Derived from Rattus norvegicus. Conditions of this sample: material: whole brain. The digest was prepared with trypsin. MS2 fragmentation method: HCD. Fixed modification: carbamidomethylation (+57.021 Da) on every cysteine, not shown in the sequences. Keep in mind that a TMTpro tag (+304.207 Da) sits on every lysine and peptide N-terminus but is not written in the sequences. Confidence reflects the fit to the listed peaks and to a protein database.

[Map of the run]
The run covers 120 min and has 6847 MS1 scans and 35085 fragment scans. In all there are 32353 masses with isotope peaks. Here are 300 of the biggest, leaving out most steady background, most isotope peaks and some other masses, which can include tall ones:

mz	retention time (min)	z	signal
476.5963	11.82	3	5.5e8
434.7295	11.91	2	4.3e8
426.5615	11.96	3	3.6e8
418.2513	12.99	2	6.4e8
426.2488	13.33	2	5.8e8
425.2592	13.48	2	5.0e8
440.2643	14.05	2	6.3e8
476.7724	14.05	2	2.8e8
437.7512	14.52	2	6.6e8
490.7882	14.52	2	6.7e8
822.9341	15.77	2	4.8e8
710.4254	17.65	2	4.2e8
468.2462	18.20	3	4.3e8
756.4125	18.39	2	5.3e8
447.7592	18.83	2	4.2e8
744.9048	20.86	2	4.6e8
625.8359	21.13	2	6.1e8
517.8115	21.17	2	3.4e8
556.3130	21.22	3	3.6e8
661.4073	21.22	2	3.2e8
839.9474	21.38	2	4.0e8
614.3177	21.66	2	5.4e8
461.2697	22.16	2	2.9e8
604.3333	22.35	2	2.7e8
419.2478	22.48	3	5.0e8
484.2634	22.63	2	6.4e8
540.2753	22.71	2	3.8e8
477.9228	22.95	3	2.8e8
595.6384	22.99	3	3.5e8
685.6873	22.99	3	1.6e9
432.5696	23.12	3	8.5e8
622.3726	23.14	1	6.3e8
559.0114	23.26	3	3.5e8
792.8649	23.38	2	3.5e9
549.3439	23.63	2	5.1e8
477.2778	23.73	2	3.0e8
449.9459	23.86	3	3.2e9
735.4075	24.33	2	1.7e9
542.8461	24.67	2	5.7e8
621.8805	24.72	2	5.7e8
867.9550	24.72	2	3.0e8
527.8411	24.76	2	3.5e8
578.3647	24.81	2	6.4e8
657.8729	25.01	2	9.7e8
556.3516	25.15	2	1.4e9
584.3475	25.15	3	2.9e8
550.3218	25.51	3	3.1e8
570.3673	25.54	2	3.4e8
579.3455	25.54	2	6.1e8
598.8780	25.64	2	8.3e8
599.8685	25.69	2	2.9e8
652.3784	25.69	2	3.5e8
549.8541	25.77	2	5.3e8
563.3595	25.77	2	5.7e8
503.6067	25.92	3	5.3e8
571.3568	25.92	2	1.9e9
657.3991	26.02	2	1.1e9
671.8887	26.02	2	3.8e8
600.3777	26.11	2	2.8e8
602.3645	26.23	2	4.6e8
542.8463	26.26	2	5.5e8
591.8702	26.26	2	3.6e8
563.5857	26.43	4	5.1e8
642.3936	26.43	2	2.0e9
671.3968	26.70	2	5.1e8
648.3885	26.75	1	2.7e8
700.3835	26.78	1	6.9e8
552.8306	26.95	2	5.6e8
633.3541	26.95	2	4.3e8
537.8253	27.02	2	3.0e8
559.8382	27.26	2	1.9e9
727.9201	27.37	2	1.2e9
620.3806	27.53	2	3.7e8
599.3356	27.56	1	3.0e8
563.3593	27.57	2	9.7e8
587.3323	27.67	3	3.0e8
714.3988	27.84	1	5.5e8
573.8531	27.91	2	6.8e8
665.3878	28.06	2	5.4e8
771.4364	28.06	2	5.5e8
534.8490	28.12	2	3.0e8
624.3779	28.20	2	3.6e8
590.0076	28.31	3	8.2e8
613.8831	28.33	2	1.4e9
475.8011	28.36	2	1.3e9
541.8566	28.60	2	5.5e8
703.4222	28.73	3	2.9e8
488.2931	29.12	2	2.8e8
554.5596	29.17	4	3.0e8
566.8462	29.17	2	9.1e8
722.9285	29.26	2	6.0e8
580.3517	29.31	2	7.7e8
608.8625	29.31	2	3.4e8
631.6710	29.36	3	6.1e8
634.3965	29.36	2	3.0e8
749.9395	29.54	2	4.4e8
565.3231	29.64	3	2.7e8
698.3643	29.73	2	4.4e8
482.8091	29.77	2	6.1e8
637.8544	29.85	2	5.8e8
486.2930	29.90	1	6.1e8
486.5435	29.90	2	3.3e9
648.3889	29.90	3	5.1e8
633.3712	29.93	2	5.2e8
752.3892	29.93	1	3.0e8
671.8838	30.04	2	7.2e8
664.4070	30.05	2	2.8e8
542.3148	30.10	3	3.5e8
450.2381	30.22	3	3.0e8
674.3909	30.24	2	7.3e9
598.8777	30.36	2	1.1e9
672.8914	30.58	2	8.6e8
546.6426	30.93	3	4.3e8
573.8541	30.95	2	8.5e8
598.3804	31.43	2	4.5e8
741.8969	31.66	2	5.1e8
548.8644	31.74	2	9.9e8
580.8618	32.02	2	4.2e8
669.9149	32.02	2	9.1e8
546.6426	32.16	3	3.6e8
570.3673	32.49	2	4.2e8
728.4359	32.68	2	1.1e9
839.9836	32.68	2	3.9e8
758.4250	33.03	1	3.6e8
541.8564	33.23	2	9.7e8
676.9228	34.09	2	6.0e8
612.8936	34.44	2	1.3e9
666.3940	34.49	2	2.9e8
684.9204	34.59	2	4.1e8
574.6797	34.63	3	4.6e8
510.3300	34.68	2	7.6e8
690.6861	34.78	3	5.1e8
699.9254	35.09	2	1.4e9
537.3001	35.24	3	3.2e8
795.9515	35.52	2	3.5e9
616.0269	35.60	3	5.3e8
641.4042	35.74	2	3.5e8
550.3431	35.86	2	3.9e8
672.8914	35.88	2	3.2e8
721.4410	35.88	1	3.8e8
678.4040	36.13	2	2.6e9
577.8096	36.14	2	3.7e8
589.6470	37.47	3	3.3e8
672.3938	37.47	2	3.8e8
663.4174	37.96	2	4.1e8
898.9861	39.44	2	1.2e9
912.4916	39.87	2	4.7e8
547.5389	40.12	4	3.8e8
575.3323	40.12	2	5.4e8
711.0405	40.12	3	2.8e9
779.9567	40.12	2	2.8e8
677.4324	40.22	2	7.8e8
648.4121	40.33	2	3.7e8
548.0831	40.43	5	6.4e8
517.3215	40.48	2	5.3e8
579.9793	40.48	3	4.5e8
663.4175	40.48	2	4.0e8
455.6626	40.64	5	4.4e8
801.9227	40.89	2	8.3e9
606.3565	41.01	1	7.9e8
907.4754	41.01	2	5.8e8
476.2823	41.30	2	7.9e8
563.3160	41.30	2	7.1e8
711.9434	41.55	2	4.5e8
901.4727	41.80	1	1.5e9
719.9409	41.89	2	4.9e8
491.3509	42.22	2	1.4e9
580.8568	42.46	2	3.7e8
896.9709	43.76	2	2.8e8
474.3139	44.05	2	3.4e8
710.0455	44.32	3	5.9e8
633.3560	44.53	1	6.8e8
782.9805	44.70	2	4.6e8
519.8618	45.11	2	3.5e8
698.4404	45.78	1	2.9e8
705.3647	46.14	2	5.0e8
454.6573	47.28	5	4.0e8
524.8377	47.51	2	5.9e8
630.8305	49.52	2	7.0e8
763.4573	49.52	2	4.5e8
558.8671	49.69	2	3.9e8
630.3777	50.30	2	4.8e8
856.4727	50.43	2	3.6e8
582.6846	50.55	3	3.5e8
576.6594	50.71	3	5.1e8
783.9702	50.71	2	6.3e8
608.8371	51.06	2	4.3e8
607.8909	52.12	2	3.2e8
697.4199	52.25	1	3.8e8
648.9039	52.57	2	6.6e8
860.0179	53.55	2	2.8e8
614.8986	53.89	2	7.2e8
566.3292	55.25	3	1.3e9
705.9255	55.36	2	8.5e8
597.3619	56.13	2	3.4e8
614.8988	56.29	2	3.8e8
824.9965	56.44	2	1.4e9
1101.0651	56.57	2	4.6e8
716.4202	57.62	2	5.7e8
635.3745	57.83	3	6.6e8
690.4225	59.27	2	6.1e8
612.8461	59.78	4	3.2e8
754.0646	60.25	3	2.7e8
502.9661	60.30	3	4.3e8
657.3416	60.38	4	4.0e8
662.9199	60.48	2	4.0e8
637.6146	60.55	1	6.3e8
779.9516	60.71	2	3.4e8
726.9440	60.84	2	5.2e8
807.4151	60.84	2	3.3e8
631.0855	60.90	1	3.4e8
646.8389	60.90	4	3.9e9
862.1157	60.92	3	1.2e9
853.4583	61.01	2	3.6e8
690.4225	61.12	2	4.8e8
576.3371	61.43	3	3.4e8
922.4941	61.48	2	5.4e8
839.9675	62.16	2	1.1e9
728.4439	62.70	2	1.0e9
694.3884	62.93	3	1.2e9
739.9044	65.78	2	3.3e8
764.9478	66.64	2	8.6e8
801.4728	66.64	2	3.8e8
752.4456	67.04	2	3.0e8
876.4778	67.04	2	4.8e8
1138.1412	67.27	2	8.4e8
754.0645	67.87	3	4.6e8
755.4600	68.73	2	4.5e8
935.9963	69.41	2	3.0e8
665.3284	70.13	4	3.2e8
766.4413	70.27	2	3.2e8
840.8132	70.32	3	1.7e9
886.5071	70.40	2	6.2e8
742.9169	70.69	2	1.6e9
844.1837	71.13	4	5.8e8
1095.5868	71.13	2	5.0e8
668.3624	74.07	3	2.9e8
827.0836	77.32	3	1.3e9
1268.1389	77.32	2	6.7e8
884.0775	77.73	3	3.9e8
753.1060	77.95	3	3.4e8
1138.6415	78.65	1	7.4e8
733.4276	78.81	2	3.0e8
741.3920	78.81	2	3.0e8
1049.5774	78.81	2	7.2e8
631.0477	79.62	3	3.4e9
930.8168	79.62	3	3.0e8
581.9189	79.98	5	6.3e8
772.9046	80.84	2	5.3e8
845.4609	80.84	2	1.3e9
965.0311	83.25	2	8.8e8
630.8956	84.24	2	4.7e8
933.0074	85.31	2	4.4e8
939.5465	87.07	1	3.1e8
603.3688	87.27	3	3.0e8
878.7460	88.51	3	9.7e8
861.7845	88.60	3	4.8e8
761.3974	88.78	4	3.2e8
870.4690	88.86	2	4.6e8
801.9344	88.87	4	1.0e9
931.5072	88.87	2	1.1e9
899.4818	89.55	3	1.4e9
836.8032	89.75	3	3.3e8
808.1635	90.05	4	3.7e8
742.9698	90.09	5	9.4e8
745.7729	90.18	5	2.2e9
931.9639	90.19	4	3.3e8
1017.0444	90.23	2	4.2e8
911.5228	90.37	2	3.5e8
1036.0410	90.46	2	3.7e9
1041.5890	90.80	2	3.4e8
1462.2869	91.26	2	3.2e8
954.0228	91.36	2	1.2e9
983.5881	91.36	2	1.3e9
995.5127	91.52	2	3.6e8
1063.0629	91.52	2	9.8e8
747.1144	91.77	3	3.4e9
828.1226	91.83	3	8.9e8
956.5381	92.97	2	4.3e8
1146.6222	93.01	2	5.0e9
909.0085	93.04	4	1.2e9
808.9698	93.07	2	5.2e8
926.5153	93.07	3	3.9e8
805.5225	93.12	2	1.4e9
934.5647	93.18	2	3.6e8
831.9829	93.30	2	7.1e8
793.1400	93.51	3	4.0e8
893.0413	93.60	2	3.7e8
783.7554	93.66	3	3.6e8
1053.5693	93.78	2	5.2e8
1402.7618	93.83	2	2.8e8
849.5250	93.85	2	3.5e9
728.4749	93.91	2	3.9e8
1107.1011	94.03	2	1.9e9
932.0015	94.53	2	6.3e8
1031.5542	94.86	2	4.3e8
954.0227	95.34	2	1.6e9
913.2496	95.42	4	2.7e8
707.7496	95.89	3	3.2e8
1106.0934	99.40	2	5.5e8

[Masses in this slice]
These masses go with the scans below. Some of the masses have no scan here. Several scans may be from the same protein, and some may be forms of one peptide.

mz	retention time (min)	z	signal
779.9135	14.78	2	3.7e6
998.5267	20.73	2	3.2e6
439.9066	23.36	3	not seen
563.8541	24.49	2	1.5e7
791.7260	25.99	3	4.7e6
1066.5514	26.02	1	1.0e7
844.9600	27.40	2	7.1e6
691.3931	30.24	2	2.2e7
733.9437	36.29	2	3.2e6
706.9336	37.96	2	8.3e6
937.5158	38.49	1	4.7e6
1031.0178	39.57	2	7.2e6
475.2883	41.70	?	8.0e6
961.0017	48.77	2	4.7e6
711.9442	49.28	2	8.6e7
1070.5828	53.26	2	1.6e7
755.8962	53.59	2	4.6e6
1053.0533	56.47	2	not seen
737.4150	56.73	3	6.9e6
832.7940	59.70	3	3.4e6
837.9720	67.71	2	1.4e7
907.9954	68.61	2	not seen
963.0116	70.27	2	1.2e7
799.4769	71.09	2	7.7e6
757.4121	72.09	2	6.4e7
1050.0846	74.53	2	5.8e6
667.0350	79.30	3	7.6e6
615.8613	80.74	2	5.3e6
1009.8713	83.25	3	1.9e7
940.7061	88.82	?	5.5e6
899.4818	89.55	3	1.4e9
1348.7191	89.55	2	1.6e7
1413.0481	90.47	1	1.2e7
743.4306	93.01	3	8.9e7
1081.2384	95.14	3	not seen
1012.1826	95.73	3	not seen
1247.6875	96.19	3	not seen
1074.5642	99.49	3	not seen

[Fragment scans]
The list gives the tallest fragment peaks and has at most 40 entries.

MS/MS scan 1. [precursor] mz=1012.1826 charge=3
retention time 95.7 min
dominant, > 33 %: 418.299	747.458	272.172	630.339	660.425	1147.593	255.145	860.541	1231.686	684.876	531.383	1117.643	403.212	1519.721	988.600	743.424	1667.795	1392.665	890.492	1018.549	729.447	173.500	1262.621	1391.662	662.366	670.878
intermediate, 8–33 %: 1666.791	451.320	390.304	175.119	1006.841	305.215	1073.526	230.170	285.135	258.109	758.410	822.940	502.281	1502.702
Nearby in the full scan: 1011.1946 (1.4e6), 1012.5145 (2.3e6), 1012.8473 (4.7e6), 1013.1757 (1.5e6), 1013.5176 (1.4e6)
Labelled peaks: 175.119: y1, 255.145: y2-NH3, 258.109: int. QE, 272.172: y2, 285.135: int. HF, 305.215: tag ion, 390.304: a1, 403.212: y3, 418.299: b1, 502.281: y4, 531.383: b2, 630.339: y6, 660.425: b3, 684.876: b9++, 729.447: b4-H2O, 743.424: y7, 747.458: b4, 758.410: b10++, 860.541: b5, 890.492: y8, 988.600: b6, 1018.549: y9, 1117.643: b7, 1147.593: y10, 1231.686: b8, 1262.621: y11, 1391.662: y12, 1392.665: y12 M+1, 1502.702: y13-NH3, 1519.721: y13, 1666.791: y14, 1667.795: y14 M+1
Peptide: LLESLQENHFQEDEQFLGAVMPR
Estimated probability: 99%
Protein: Selenide, water dikinase 1 (Sephs1, A6JLZ9)

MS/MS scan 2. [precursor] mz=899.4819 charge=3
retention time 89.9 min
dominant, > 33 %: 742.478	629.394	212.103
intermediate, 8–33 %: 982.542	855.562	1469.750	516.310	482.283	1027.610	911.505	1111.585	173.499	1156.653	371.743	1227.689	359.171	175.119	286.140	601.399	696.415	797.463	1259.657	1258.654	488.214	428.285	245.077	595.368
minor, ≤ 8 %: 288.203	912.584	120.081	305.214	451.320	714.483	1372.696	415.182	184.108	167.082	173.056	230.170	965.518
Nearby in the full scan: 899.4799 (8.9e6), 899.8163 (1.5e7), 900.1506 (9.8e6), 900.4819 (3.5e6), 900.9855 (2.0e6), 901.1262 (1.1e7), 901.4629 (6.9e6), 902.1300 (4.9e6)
Labelled peaks: 120.081: imm F, 173.056: int. GD, 175.119: y1, 184.108: int. PN-CO, 212.103: int. PN, 245.077: int. DE, 286.140: int. LGD, 288.203: y2, 305.214: tag ion, 359.171: int. PNF, 415.182: int. LGDE, 482.283: y4, 488.214: int. PNFE, 516.310: b3, 595.368: y5, 601.399: a4, 629.394: b4, 696.415: y6, 714.483: a5, 742.478: b5, 797.463: y7, 855.562: b6, 911.505: y8, 912.584: b7, 965.518: y9-NH3, 982.542: y9, 1027.610: b8, 1111.585: y10, 1156.653: b9, 1227.689: b10, 1258.654: y11, 1259.657: y11 M+1, 1372.696: y12, 1469.750: y13
Peptide: PGGLLLGDEAPNFEANTTIGHIR
Estimated probability: 99%
Protein: Peroxiredoxin-6 (Prdx6, O35244)

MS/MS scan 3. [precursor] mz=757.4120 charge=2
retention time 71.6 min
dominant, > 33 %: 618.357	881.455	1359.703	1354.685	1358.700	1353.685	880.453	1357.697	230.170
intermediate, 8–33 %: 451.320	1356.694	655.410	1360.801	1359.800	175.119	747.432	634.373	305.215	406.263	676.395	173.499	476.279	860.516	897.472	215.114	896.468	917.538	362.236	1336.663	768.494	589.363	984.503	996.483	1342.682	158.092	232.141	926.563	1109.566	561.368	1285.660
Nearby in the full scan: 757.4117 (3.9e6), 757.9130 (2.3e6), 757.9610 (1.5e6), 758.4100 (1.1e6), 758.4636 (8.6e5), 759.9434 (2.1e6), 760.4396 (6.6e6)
Labelled peaks: 158.092: y1-NH3, 175.119: y1, 215.114: y2-NH3, 232.141: y2, 305.215: tag ion, 406.263: b1, 618.357: y6, 634.373: b3, 880.453: y8, 896.468: b5, 897.472: b5 M+1
Peptide: TIDFDSLSVGR
Estimated probability: 99%
Protein: Dihydropyrimidinase-related protein 2 (Dpysl2, A0A8I6ANE0)

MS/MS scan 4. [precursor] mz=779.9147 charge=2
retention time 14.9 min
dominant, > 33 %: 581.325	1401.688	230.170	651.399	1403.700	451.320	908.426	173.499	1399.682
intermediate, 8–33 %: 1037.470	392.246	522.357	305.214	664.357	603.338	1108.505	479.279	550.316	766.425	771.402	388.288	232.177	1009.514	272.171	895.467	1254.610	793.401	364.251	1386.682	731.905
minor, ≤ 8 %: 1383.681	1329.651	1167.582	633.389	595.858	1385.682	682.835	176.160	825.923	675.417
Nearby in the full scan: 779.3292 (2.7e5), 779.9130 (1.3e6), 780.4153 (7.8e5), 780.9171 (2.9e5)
Labelled peaks: 305.214: tag ion, 364.251: a1, 392.246: b1, 451.320: y1, 479.279: b2, 522.357: y2, 550.316: b3, 633.389: y3-H2O, 651.399: y3, 664.357: b4, 766.425: y4, 771.402: parent-NH3++, 793.401: b5, 895.467: y5, 908.426: b6, 1009.514: y6, 1037.470: b7, 1108.505: b8, 1167.582: y8
Peptide: SSANEDEAK
Estimated probability: 99%
Protein: Synapsin-2 (Syn2, Q63537)

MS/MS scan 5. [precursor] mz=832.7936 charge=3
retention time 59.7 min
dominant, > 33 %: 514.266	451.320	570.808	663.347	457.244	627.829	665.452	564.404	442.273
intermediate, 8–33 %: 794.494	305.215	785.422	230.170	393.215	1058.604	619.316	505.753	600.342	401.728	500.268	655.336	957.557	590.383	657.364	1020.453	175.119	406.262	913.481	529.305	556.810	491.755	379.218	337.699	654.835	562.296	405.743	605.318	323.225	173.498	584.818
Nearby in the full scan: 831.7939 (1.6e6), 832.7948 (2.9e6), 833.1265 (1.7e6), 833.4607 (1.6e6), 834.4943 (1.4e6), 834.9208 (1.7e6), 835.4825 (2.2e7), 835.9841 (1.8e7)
Labelled peaks: 305.215: tag ion, 393.215: b5++, 442.273: b1, 451.320: y1, 457.244: b6++, 505.753: b7-NH3++, 514.266: b7++, 529.305: b2, 562.296: b8-NH3++, 564.404: y2, 570.808: b8++, 600.342: b3, 619.316: b9-NH3++, 627.829: b9++, 654.835: b10-NH3++, 655.336: b10-NH3++ M+1, 657.364: b4, 663.347: b10++, 665.452: y3, 785.422: b5, 794.494: y4, 913.481: b6, 957.557: y5, 1058.604: y6
Peptide: HSAGQQNLNAITYETLK
Estimated probability: 99%
Protein: DNA-directed RNA polymerase III subunit RPC9 (Crcp, Q8VHM6)

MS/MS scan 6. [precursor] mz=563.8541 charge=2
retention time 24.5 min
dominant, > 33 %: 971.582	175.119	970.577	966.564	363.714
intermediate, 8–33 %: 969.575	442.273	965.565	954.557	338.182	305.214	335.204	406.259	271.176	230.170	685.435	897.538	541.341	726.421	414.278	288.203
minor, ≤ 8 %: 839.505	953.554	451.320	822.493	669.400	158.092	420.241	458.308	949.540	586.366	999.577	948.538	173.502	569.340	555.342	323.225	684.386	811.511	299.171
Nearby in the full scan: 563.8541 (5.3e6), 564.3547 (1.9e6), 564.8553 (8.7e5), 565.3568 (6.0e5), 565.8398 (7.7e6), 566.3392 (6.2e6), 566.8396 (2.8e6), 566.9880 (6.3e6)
Labelled peaks: 158.092: y1-NH3, 175.119: y1, 271.176: y2-NH3, 288.203: y2, 299.171: int. QGI, 305.214: tag ion, 363.714: b4++, 414.278: a1, 442.273: b1, 458.308: y4, 541.341: b2, 555.342: parent-NH3++, 569.340: y5-NH3, 586.366: y5, 669.400: b3, 685.435: y6, 726.421: b4, 811.511: a5, 839.505: b5
Peptide: HVQGILR
Estimated probability: 99%
Protein: Small nuclear ribonucleoprotein G (Snrpg, B5DEP7)

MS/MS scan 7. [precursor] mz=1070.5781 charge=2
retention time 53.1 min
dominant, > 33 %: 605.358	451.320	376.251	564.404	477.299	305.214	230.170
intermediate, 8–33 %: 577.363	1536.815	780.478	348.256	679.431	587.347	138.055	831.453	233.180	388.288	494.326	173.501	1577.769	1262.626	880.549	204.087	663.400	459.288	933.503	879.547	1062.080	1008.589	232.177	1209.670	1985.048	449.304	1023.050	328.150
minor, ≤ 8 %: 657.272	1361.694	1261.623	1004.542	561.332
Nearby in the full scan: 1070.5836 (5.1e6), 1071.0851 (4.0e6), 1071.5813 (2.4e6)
Labelled peaks: 305.214: tag ion, 328.150: int. PET, 348.256: a1, 376.251: b1, 449.304: a2, 451.320: y1, 459.288: b2-H2O, 477.299: b2, 564.404: y2, 577.363: a3, 587.347: b3-H2O, 605.358: b3, 657.272: int. PETAEE, 679.431: y3, 780.478: y4, 831.453: b5, 879.547: y5, 1008.589: y6, 1062.080: parent-NH3++, 1261.623: b9
Peptide: ATQPETAEEVTDLK
Estimated probability: 90%
Protein: Shootin-1 (Shtn1, A0MZ67)

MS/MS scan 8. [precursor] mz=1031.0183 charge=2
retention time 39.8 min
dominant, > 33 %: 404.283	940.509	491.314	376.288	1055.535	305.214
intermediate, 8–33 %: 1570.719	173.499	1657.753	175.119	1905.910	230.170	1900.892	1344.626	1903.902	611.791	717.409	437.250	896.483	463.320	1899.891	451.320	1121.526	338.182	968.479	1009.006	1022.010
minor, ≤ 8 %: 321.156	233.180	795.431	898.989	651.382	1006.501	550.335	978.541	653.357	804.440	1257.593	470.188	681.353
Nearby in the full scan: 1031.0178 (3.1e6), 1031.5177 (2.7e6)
Labelled peaks: 175.119: y1, 305.214: tag ion, 321.156: y2-NH3, 338.182: y2, 376.288: a1, 404.283: b1, 437.250: y3, 463.320: a2, 491.314: b2, 550.335: y4, 651.382: y5, 717.409: b4, 804.440: b5, 940.509: y8, 1006.501: b7, 1022.010: parent-H2O++, 1055.535: y9, 1121.526: b8, 1257.593: y11, 1344.626: y12, 1570.719: y14, 1657.753: y15
Peptide: VSPESSDDTSTTIVYR
Estimated probability: 99%
Protein: Isoform 2 of Glutaminase kidney isoform, mitochondrial (Gls, P13264-2)

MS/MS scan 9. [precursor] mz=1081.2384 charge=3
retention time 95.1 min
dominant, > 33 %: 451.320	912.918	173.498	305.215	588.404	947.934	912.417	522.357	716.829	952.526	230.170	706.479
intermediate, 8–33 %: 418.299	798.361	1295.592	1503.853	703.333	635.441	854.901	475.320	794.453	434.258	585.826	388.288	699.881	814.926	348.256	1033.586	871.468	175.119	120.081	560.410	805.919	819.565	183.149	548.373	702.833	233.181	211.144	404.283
Labelled peaks: 305.215: tag ion, 434.258: b1, 451.320: y1, 522.357: y2, 635.441: y3, 706.479: y4, 716.829: b10++, 798.361: b11++, 819.565: y5, 854.901: b12++, 912.417: b13++, 912.918: b13++ M+1, 947.934: b14++, 1295.592: b9
Peptide: ESLSSDEQDHYLDALLSSQLALAK
Estimated probability: 99%
Protein: HECT and RLD domain containing E3 ubiquitin protein ligase family member 1 (Herc1, A0A0G2JTT6)

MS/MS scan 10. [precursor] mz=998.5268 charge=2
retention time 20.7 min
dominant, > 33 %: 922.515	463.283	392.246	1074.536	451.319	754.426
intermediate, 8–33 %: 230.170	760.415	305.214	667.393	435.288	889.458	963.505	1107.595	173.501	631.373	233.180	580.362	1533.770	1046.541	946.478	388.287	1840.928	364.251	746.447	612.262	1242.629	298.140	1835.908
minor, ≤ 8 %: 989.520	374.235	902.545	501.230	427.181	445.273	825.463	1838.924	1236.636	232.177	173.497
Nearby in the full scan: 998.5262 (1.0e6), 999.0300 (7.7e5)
Labelled peaks: 298.140: int. PAE, 305.214: tag ion, 364.251: a1, 392.246: b1, 427.181: int. PAEE, 435.288: a2, 445.273: b2-H2O, 451.319: y1, 463.283: b2, 580.362: y2, 612.262: int. PAEEGQ, 631.373: b4, 667.393: y3, 754.426: y4, 760.415: b5, 825.463: y5, 889.458: b6, 922.515: y6, 946.478: b7, 989.520: parent-H2O++, 1046.541: a8, 1074.536: b8, 1107.595: y8, 1236.636: y9, 1242.629: b10, 1533.770: y12
Peptide: SAPAEEGQPASSEK
Estimated probability: 99%
Protein: Spermatogenesis associated, serine-rich 2 (Spats2, A0A8I6ANK6)

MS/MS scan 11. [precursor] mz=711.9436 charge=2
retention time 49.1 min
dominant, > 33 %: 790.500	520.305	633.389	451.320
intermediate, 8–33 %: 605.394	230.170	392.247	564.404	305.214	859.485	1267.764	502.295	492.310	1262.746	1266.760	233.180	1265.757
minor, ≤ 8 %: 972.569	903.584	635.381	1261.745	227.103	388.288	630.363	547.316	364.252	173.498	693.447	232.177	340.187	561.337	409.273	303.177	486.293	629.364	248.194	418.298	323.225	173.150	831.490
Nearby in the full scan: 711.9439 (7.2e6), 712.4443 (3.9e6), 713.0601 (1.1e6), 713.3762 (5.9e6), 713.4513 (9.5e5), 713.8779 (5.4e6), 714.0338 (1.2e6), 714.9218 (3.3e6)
Labelled peaks: 227.103: int. PE, 305.214: tag ion, 340.187: int. IPE, 364.252: a1, 392.247: b1, 451.320: y1, 492.310: a2, 502.295: b2-H2O, 520.305: b2, 564.404: y2, 605.394: a3, 633.389: b3, 693.447: y3, 790.500: y4, 831.490: a5, 859.485: b5, 903.584: y5, 972.569: b6
Peptide: SQIPEIK
Estimated probability: 99%
Protein: Prefoldin subunit 3 (Vbp1, A6KU95)

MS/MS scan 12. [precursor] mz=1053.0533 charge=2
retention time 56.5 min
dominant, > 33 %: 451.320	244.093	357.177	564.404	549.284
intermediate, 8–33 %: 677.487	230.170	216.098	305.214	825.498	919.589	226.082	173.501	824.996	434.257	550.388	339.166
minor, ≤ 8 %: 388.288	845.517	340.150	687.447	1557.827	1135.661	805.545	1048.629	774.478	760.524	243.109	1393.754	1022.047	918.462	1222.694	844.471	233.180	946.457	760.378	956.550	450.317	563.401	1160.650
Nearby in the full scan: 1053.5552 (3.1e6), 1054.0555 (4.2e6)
Labelled peaks: 305.214: tag ion, 434.257: b1, 451.320: y1, 549.284: b2, 550.388: y2, 687.447: y3, 760.378: b4, 774.478: y4, 845.517: y5, 918.462: a5, 946.457: b5, 956.550: y6-NH3
Peptide: EDPNWWQASHVK
Estimated probability: 99%
Protein: Protein associated with LIN7 2, MAGUK p55 family member (Pals2, B5DFE0)

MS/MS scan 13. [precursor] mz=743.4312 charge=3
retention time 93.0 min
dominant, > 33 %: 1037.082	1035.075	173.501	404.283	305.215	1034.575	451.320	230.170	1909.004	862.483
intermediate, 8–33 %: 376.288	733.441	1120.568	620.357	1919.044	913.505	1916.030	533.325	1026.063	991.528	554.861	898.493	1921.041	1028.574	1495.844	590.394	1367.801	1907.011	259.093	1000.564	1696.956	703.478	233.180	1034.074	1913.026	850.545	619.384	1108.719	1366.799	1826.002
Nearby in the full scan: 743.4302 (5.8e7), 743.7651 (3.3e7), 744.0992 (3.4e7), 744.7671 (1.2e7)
Labelled peaks: 305.215: tag ion, 376.288: a1, 404.283: b1, 451.320: y1, 533.325: b2, 554.861: y6++, 590.394: y2-NH3, 619.384: y7++, 620.357: b3, 703.478: y3-NH3, 733.441: b4, 850.545: y4-NH3, 862.483: b5, 991.528: b6, 1108.719: y6, 1120.568: b7, 1366.799: y8, 1367.801: y8 M+1, 1495.844: y9
Peptide: VESLEEEIQFLRK
Estimated probability: 99%
Protein: Glial fibrillary acidic protein (Gfap, P47819)

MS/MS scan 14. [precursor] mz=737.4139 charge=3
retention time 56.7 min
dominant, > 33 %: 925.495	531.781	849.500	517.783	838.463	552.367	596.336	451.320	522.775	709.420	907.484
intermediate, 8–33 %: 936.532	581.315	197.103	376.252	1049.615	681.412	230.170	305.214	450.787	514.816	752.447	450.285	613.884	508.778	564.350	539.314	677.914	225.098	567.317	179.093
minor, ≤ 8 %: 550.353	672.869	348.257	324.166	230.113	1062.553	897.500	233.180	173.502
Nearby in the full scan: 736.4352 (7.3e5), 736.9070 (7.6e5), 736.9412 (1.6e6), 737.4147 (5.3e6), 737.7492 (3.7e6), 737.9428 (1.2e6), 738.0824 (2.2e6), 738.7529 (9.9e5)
Labelled peaks: 197.103: int. SH-CO, 225.098: int. SH, 305.214: tag ion, 324.166: int. SHV, 348.257: a1, 376.252: b1, 451.320: y1, 522.775: b7-H2O++, 531.781: b7++, 539.314: b2, 552.367: y2, 581.315: b8++, 596.336: b3, 681.412: y3, 709.420: b4, 752.447: y4, 838.463: b5, 849.500: y5, 897.500: a6, 907.484: b6-H2O, 925.495: b6, 936.532: y6, 1049.615: y7, 1062.553: b7
Peptide: AYGIESHVLSPAETK
Estimated probability: 99%
Protein: Sarcosine dehydrogenase, mitochondrial (Sardh, Q64380)

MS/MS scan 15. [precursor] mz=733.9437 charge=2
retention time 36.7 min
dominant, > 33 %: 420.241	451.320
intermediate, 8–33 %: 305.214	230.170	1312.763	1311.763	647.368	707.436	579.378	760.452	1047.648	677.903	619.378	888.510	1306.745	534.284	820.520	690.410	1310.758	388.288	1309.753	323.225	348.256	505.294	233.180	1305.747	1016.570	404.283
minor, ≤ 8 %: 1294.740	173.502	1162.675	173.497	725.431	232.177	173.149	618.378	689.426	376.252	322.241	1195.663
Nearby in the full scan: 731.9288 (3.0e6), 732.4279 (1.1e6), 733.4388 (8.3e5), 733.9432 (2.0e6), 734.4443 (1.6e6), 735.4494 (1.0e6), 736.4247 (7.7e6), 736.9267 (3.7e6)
Labelled peaks: 305.214: tag ion, 420.241: b1, 451.320: y1, 579.378: y2, 619.378: a3, 647.368: b3, 689.426: y3-H2O, 690.410: y3-NH3, 707.436: y3, 725.431: parent-NH3++, 760.452: b4, 820.520: y4, 888.510: b5, 1016.570: b6, 1047.648: y6
Peptide: DINIQQK
Estimated probability: 95%
Protein: Uncharacterized protein (LOC102555644, A0A8I5ZYK8)

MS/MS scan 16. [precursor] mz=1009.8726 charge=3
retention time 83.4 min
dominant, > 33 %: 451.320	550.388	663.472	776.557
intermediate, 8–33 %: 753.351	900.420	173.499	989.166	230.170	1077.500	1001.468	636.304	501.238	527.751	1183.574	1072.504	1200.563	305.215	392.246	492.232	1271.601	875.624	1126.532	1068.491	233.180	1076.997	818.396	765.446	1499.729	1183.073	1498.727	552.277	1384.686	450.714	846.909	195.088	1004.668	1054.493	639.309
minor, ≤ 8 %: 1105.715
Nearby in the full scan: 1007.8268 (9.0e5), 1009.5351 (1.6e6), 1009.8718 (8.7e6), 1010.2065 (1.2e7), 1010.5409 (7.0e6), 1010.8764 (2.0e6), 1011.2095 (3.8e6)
Labelled peaks: 195.088: int. HG, 305.215: tag ion, 392.246: b1, 451.320: y1, 550.388: y2, 552.277: b2, 639.309: b3, 663.472: y3, 753.351: b4, 765.446: y11++, 776.557: y4, 818.396: b12++, 846.909: b13++, 875.624: y5, 900.420: b5, 1001.468: b6, 1004.668: y6, 1054.493: b7-H2O, 1068.491: b17-NH3++, 1072.504: b7, 1076.997: b17++, 1077.500: b17++ M+1, 1105.715: y7, 1126.532: b18++, 1183.073: b19++, 1183.574: b19++ M+1, 1200.563: b8, 1271.601: b9, 1384.686: b10, 1498.727: b11, 1499.729: b11 M+1
Peptide: SCSNFTAQALNHGTETEVLLVK
Estimated probability: 99%
Protein: Tripartite motif-containing protein 2 (Trim2, D3ZQG6)

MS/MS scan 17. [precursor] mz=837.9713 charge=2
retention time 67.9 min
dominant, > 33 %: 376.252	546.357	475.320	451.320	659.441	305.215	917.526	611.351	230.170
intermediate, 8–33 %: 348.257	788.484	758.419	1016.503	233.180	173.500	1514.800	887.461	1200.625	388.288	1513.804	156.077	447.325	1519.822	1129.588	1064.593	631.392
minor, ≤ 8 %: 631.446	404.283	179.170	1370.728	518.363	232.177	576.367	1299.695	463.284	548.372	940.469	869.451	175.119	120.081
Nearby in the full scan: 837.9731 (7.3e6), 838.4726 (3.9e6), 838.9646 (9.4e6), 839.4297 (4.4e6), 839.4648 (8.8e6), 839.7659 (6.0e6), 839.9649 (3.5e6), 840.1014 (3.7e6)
Labelled peaks: 120.081: imm F, 305.215: tag ion, 348.257: a1, 376.252: b1, 447.325: a2, 451.320: y1, 475.320: b2, 518.363: a3, 546.357: b3, 611.351: y2, 631.446: a4, 659.441: b4, 758.419: y3, 788.484: b5, 869.451: y4-H2O, 887.461: y4, 917.526: b6, 1016.503: y5, 1064.593: b7, 1129.588: y6, 1200.625: y7, 1299.695: y8
Peptide: AVAIEEFCK
Estimated probability: 99%
Protein: Palmitoyl-protein thioesterase ABHD10, mitochondrial (Abhd10, Q5I0K5)

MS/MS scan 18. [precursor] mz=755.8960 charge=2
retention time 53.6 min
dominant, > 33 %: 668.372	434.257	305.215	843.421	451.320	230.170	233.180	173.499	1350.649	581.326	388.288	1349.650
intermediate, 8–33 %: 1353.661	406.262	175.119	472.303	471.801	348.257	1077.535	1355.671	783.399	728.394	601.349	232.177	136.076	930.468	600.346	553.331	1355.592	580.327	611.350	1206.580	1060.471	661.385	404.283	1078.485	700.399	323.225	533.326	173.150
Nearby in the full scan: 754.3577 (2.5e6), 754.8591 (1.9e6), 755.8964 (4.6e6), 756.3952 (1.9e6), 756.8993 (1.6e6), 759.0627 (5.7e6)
Labelled peaks: 305.215: tag ion, 406.262: a1, 434.257: b1, 451.320: y1, 553.331: a2, 581.326: b2, 611.350: y2, 668.372: y3, 700.399: a3, 728.394: b3, 783.399: y4, 843.421: b4, 930.468: y5, 1060.471: b6, 1077.535: y6
Peptide: EFFDGCK
Estimated probability: 99%
Protein: DCN1-like protein 3 (Dcun1d3, Q4V8B2)

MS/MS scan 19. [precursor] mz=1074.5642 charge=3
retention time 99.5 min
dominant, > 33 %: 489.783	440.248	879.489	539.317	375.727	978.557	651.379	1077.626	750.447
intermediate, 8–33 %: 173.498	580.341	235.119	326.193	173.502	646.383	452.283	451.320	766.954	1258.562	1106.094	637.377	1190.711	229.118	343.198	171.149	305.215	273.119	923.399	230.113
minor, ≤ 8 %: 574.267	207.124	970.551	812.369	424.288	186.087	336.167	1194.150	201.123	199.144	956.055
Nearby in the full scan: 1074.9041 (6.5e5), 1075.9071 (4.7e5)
Labelled peaks: 273.119: int. SGQ, 305.215: tag ion, 336.167: int. PHT, 343.198: y4-H2O, 424.288: a1, 452.283: b1, 580.341: b2, 651.379: b3, 750.447: b4, 879.489: b5, 978.557: b6, 1077.626: b7, 1190.711: b8
Peptide: FQAVEVVLTQLAPHTPHETWSGQVVGS
Estimated probability: 90%
Protein: Cold shock domain-containing protein C2 (Csdc2, Q63430)

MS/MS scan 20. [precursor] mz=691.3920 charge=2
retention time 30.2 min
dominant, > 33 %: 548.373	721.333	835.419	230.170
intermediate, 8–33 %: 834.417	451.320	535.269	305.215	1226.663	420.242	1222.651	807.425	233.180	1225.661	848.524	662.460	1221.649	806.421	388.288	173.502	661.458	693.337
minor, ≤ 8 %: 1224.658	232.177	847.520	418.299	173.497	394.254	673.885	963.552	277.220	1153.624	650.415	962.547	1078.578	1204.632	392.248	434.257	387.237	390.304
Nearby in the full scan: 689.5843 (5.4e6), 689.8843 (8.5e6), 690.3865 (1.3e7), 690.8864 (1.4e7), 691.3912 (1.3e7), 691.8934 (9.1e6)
Labelled peaks: 305.215: tag ion, 387.237: y4-NH3++, 392.248: a1, 420.242: b1, 451.320: y1, 535.269: b2, 548.373: y2, 661.458: y3, 693.337: a4, 721.333: b4, 806.421: a5, 834.417: b5, 847.520: y5, 962.547: y6, 963.552: y6 M+1
Peptide: DDGELPK
Estimated probability: 99%
Protein: Roundabout homolog 1 (Robo1, O55005)

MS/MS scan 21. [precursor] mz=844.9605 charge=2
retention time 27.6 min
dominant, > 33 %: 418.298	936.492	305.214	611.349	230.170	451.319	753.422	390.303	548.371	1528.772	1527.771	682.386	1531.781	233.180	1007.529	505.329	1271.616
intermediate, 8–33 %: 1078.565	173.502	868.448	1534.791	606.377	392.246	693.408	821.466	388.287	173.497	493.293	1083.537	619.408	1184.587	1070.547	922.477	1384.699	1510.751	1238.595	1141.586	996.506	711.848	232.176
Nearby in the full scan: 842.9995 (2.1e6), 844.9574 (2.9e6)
Labelled peaks: 305.214: tag ion, 390.303: a1, 418.298: b1, 451.319: y1, 505.329: b2, 606.377: b3, 611.349: y2, 682.386: y3, 693.408: b4, 753.422: y4, 821.466: b5, 868.448: y5, 936.492: b6, 996.506: y6, 1007.529: b7, 1078.565: b8, 1083.537: y7, 1184.587: y8, 1238.595: b9, 1271.616: y9
Peptide: LSTSQDAACK
Estimated probability: 99%
Protein: Protein phosphatase 6, regulatory subunit 3 (Ppp6r3, A0ABK0LZ23)

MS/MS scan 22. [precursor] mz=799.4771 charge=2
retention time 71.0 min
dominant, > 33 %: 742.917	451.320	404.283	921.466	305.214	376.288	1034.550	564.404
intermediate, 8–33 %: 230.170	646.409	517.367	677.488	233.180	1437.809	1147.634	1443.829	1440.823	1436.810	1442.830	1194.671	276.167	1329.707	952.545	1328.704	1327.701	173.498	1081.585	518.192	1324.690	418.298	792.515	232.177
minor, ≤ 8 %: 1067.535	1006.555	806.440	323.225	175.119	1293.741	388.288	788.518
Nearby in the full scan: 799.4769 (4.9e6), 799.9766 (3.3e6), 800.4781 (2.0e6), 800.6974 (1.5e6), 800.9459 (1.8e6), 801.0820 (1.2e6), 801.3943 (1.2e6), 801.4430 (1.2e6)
Labelled peaks: 305.214: tag ion, 376.288: a1, 404.283: b1, 451.320: y1, 517.367: b2, 518.192: int. LECD, 564.404: y2, 646.409: b3, 677.488: y3, 792.515: y4, 806.440: b4, 921.466: b5, 952.545: y5, 1006.555: a6, 1034.550: b6, 1081.585: y6, 1147.634: b7, 1194.671: y7
Peptide: VLECDIIK
Estimated probability: 99%
Protein: RNA-binding protein 4B (Rbm4b, Q64LC9)

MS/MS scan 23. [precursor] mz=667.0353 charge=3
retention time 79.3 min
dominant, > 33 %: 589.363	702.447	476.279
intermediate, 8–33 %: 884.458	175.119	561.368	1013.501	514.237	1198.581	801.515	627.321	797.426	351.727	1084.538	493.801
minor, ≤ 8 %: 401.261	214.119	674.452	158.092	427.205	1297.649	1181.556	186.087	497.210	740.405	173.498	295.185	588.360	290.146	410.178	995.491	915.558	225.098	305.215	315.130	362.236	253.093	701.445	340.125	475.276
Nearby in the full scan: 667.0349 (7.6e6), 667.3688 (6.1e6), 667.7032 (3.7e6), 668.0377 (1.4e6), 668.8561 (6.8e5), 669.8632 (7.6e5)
Labelled peaks: 158.092: y1-NH3, 175.119: y1, 186.087: int. NA, 214.119: int. VN, 225.098: int. SH, 253.093: int. HD, 290.146: y2, 305.215: tag ion, 315.130: int. NAE, 340.125: int. SHD, 362.236: b1, 410.178: y3-NH3, 427.205: y3, 476.279: b2, 497.210: y4-NH3, 514.237: y4, 561.368: a3, 589.363: b3, 627.321: y5, 674.452: a4, 702.447: b4, 740.405: y6, 797.426: y7, 801.515: b5, 884.458: y8, 915.558: b6, 995.491: y9-H2O, 1013.501: y9, 1084.538: y10, 1181.556: y11-NH3, 1198.581: y11, 1297.649: y12
Peptide: GNLLVNAESGLLSHDR
Estimated probability: 99%
Protein: Synaptotagmin-11 (Syt11, O08835)

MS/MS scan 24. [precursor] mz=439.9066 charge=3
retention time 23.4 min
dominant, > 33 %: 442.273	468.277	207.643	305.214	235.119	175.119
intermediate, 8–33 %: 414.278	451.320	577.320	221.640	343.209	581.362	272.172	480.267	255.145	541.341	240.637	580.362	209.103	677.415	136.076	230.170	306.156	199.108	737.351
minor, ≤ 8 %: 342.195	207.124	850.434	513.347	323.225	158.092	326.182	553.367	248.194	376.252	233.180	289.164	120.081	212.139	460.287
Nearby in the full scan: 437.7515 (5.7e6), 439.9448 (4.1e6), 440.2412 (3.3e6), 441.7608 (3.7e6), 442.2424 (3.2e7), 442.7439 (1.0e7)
Labelled peaks: 136.076: imm Y, 158.092: y1-NH3, 175.119: y1, 207.124: int. PH-CO, 209.103: int. HA, 235.119: int. PH, 240.637: y4++, 255.145: y2-NH3, 272.172: y2, 289.164: y5++, 305.214: tag ion, 306.156: int. PHA, 326.182: y3-NH3, 343.209: y3, 468.277: b1, 480.267: y4, 553.367: a2, 577.320: y5, 581.362: b2, 737.351: y6, 850.434: y7
Peptide: YICPHAPR
Estimated probability: 99%
Protein: Acyl-protein thioesterase 2 (Lypla2, Q9QYL8)

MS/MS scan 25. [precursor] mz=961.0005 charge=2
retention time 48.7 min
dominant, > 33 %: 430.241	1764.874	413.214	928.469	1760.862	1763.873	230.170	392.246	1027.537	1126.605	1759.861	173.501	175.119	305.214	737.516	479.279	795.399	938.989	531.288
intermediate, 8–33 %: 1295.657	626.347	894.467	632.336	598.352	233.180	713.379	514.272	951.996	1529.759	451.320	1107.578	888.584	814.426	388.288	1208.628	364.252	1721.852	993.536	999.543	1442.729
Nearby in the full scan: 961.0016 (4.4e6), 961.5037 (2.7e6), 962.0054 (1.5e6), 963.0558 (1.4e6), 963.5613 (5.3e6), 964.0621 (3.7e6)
Labelled peaks: 175.119: y1, 305.214: tag ion, 364.252: a1, 392.246: b1, 413.214: y4-NH3, 430.241: y4, 479.279: b2, 531.288: y5, 598.352: a3, 626.347: b3, 632.336: y6, 713.379: b4, 795.399: y7, 814.426: b5, 894.467: y8, 928.469: b6, 951.996: parent-H2O++, 993.536: y9, 999.543: a7, 1027.537: b7, 1107.578: y10, 1126.605: b8, 1208.628: y11, 1295.657: y12, 1442.729: y13, 1529.759: y14
Peptide: SSFSTNVVYTTPGTR
Estimated probability: 99%
Protein: Adenylate cyclase type 1 (Adcy1, A0ABK0LB28)

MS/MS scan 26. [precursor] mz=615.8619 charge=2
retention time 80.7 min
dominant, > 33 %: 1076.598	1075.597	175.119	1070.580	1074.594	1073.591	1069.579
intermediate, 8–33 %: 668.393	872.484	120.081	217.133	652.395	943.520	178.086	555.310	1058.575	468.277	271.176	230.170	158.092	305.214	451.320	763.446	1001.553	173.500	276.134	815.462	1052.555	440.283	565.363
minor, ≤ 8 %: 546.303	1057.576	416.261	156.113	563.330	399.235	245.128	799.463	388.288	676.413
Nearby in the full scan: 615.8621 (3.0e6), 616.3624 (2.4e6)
Labelled peaks: 120.081: imm F, 158.092: y1-NH3, 175.119: y1, 271.176: y2-NH3, 276.134: int. FGA, 305.214: tag ion, 399.235: y4-NH3, 416.261: y4, 440.283: a1, 468.277: b1, 546.303: y5-NH3, 555.310: b2, 563.330: y5, 668.393: b3, 676.413: y6, 763.446: y7, 815.462: b4, 872.484: b5, 943.520: b6
Peptide: YSLFGALR
Estimated probability: 99%
Protein: NADH-ubiquinone oxidoreductase chain 1 (Mt-nd1, P03889)

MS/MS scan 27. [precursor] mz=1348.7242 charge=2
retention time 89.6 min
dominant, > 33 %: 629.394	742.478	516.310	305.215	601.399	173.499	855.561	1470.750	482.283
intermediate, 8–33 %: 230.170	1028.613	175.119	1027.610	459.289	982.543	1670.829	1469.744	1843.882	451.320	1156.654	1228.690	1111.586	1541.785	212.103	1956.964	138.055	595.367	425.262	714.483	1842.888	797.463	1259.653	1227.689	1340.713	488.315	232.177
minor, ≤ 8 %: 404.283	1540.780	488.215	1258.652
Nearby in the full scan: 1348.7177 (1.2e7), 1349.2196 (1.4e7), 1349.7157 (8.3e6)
The same neutral mass as scan 2, at another charge and at about the same time. Shared peaks include that scan's y1, y4, y5, y7, y9, y10, y11 and y13.
Labelled peaks: 175.119: y1, 212.103: int. PN, 305.215: tag ion, 425.262: y3, 459.289: b2, 482.283: y4, 488.215: int. PNFE, 488.315: a3, 516.310: b3, 595.367: y5, 601.399: a4, 629.394: b4, 714.483: a5, 742.478: b5, 797.463: y7, 855.561: b6, 982.543: y9, 1027.610: b8, 1028.613: b8 M+1, 1111.586: y10, 1156.654: b9, 1227.689: b10, 1228.690: b10 M+1, 1258.652: y11, 1259.653: y11 M+1, 1469.744: y13, 1540.780: y14, 1541.785: y14 M+1
Peptide: PGGLLLGDEAPNFEANTTIGHIR
Estimated probability: 99%
Protein: Peroxiredoxin-6 (Prdx6, O35244)

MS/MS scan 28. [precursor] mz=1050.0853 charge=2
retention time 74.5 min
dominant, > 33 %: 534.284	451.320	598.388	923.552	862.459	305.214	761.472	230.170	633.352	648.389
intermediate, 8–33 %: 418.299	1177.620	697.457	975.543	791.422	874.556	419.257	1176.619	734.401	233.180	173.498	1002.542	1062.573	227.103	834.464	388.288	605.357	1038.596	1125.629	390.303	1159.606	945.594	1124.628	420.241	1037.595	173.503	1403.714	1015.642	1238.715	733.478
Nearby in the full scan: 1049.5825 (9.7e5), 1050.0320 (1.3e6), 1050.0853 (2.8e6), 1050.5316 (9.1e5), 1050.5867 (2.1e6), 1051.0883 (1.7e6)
Labelled peaks: 227.103: int. PE, 305.214: tag ion, 419.257: b1, 451.320: y1, 534.284: b2, 598.388: y2, 605.357: a3, 633.352: b3, 697.457: y3, 734.401: b4, 791.422: b5, 834.464: a6, 862.459: b6, 923.552: y5, 975.543: b7, 1037.595: y6, 1038.596: y6 M+1, 1062.573: b8, 1124.628: y7, 1125.629: y7 M+1, 1176.619: b9, 1177.620: b9 M+1
Peptide: NDVTGALSNPEVFK
Estimated probability: 99%
Protein: Ribosyldihydronicotinamide dehydrogenase [quinone] (Nqo2, Q6AY80)

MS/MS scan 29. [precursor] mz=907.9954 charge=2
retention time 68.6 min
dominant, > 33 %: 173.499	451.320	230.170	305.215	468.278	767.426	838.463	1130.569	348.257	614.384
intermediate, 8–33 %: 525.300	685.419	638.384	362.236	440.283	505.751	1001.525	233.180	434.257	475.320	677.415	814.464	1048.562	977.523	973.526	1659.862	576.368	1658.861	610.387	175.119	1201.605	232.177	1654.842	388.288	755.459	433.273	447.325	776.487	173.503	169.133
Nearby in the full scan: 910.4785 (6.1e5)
Labelled peaks: 305.215: tag ion, 440.283: a1, 451.320: y1, 468.278: b1, 525.300: b2, 610.387: a3, 614.384: y2, 638.384: b3, 685.419: y3, 767.426: b4, 814.464: y4, 838.463: b5, 973.526: a6, 977.523: y5, 1001.525: b6, 1048.562: y6, 1130.569: b7, 1201.605: b8
Peptide: YGIEAYEAYK
Estimated probability: 99%
Protein: Ribosyldihydronicotinamide dehydrogenase [quinone] (Nqo2, Q6AY80)

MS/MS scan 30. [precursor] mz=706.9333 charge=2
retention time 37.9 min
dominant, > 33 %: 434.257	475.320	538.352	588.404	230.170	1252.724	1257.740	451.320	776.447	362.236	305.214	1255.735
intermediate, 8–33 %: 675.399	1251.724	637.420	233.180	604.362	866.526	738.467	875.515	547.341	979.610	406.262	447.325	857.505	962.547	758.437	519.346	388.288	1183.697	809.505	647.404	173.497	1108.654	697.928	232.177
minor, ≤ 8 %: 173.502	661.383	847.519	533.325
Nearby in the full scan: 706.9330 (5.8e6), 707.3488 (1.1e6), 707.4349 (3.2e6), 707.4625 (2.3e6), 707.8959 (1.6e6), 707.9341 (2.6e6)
Labelled peaks: 305.214: tag ion, 406.262: a1, 434.257: b1, 451.320: y1, 519.346: a2, 538.352: y2, 547.341: b2, 604.362: b3, 637.420: y3, 647.404: a4, 675.399: b4, 697.928: parent-H2O++, 738.467: y4, 758.437: b5-H2O, 776.447: b5, 809.505: y5, 847.519: a6, 857.505: b6-H2O, 866.526: y6, 875.515: b6, 962.547: b7, 979.610: y7
Peptide: ELGATVSK
Estimated probability: 99%
Protein: Junctophilin (Jph1, A6JF93)

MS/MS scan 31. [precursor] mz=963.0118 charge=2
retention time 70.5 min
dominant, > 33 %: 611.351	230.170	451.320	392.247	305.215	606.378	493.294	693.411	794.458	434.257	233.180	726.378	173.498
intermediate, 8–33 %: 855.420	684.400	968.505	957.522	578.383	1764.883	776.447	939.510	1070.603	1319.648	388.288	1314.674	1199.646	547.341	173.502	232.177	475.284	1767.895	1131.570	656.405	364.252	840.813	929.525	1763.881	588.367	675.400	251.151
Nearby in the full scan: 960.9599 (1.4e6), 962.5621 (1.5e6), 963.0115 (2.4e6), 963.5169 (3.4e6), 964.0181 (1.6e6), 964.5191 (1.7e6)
Labelled peaks: 305.215: tag ion, 364.252: a1, 392.247: b1, 451.320: y1, 475.284: b2-H2O, 493.294: b2, 578.383: a3, 588.367: b3-H2O, 606.378: b3, 611.351: y2, 675.400: b4-H2O, 693.411: b4, 726.378: y3, 776.447: b5-H2O, 794.458: b5, 855.420: y4, 929.525: a6, 939.510: b6-H2O, 957.522: b6, 968.505: y5, 1070.603: b7, 1131.570: y6, 1199.646: b8, 1314.674: b9, 1319.648: y8
Peptide: STLSTYLEDCK
Estimated probability: 99%
Protein: COMM domain-containing protein 3 (Commd3, Q6P9U3)

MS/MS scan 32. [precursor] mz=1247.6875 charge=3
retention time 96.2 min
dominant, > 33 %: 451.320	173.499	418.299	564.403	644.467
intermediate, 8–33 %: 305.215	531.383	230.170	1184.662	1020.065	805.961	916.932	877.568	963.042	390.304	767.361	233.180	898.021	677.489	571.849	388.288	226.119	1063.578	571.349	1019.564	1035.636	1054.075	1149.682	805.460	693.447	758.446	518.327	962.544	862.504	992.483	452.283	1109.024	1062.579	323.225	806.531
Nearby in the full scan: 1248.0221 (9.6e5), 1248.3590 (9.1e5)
Labelled peaks: 226.119: int. PQ, 305.215: tag ion, 390.304: a1, 418.299: b1, 451.320: y1, 518.327: y7++, 531.383: b2, 564.403: y2, 571.349: b7++, 571.849: b7++ M+1, 644.467: b3, 677.489: y3, 805.460: b11++, 806.531: y4, 877.568: y5, 1035.636: y7, 1054.075: b16-NH3++, 1062.579: b16++, 1149.682: y8
Peptide: LLIPERDPLEEIAENSPQTAANSAAELLK
Estimated probability: 90%
Protein: Tensin 3 (Tns3, A0A8I6A502)

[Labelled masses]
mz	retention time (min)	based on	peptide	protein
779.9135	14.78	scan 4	SSANEDEAK	Syn2
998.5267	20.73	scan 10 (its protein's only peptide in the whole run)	SAPAEEGQPASSEK	Spats2 (rests on one peptide)
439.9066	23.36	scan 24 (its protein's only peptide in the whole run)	YICPHAPR	Lypla2 (rests on one peptide)
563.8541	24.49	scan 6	HVQGILR	Snrpg
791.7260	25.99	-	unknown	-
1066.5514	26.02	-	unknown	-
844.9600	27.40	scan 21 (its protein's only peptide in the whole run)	LSTSQDAACK	Ppp6r3 (rests on one peptide)
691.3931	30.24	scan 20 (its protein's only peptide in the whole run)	DDGELPK	Robo1 (rests on one peptide)
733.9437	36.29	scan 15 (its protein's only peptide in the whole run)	DINIQQK	Uncharacterized protein (A0A8I5ZYK8) (rests on one peptide)
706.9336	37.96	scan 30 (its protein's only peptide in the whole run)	ELGATVSK	Jph1 (rests on one peptide)
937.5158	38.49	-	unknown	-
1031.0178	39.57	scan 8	VSPESSDDTSTTIVYR	Gls
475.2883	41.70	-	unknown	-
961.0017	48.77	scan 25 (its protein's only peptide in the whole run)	SSFSTNVVYTTPGTR	Adcy1 (rests on one peptide)
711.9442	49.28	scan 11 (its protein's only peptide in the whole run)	SQIPEIK	Vbp1 (rests on one peptide)
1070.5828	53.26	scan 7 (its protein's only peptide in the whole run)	ATQPETAEEVTDLK	Shtn1 (rests on one peptide)
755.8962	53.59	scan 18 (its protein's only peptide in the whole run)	EFFDGCK	Dcun1d3 (rests on one peptide)
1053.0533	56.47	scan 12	EDPNWWQASHVK	Pals2
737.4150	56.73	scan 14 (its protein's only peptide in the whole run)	AYGIESHVLSPAETK	Sardh (rests on one peptide)
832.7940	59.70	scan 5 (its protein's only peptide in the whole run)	HSAGQQNLNAITYETLK	Crcp (rests on one peptide)
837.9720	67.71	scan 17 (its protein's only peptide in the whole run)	AVAIEEFCK	Abhd10 (rests on one peptide)
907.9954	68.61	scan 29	YGIEAYEAYK	Nqo2
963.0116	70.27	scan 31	STLSTYLEDCK	Commd3
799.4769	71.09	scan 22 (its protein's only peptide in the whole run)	VLECDIIK	Rbm4b (rests on one peptide)
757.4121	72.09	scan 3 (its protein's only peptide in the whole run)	TIDFDSLSVGR	Dpysl2 (rests on one peptide)
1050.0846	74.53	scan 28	NDVTGALSNPEVFK	Nqo2
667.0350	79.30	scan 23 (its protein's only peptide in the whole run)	GNLLVNAESGLLSHDR	Syt11 (rests on one peptide)
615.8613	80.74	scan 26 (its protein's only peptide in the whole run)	YSLFGALR	Mt-nd1 (rests on one peptide)
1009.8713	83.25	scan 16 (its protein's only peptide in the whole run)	SCSNFTAQALNHGTETEVLLVK	Trim2 (rests on one peptide)
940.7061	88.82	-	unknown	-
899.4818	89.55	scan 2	PGGLLLGDEAPNFEANTTIGHIR	Prdx6
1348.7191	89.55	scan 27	PGGLLLGDEAPNFEANTTIGHIR	Prdx6
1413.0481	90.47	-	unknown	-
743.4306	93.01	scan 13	VESLEEEIQFLRK	Gfap
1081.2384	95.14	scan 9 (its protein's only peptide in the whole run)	ESLSSDEQDHYLDALLSSQLALAK	Herc1 (rests on one peptide)
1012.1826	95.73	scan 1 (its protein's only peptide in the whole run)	LLESLQENHFQEDEQFLGAVMPR	Sephs1 (rests on one peptide)
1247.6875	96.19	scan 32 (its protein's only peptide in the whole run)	LLIPERDPLEEIAENSPQTAANSAAELLK	Tns3 (rests on one peptide)
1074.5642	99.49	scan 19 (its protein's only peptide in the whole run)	FQAVEVVLTQLAPHTPHETWSGQVVGS	Csdc2 (rests on one peptide)

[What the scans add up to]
- Scans 28 and 29: 2 peptides of Ribosyldihydronicotinamide dehydrogenase [quinone] (Nqo2, Q6AY80). These scans cover residues 54-77 of its 231 residues.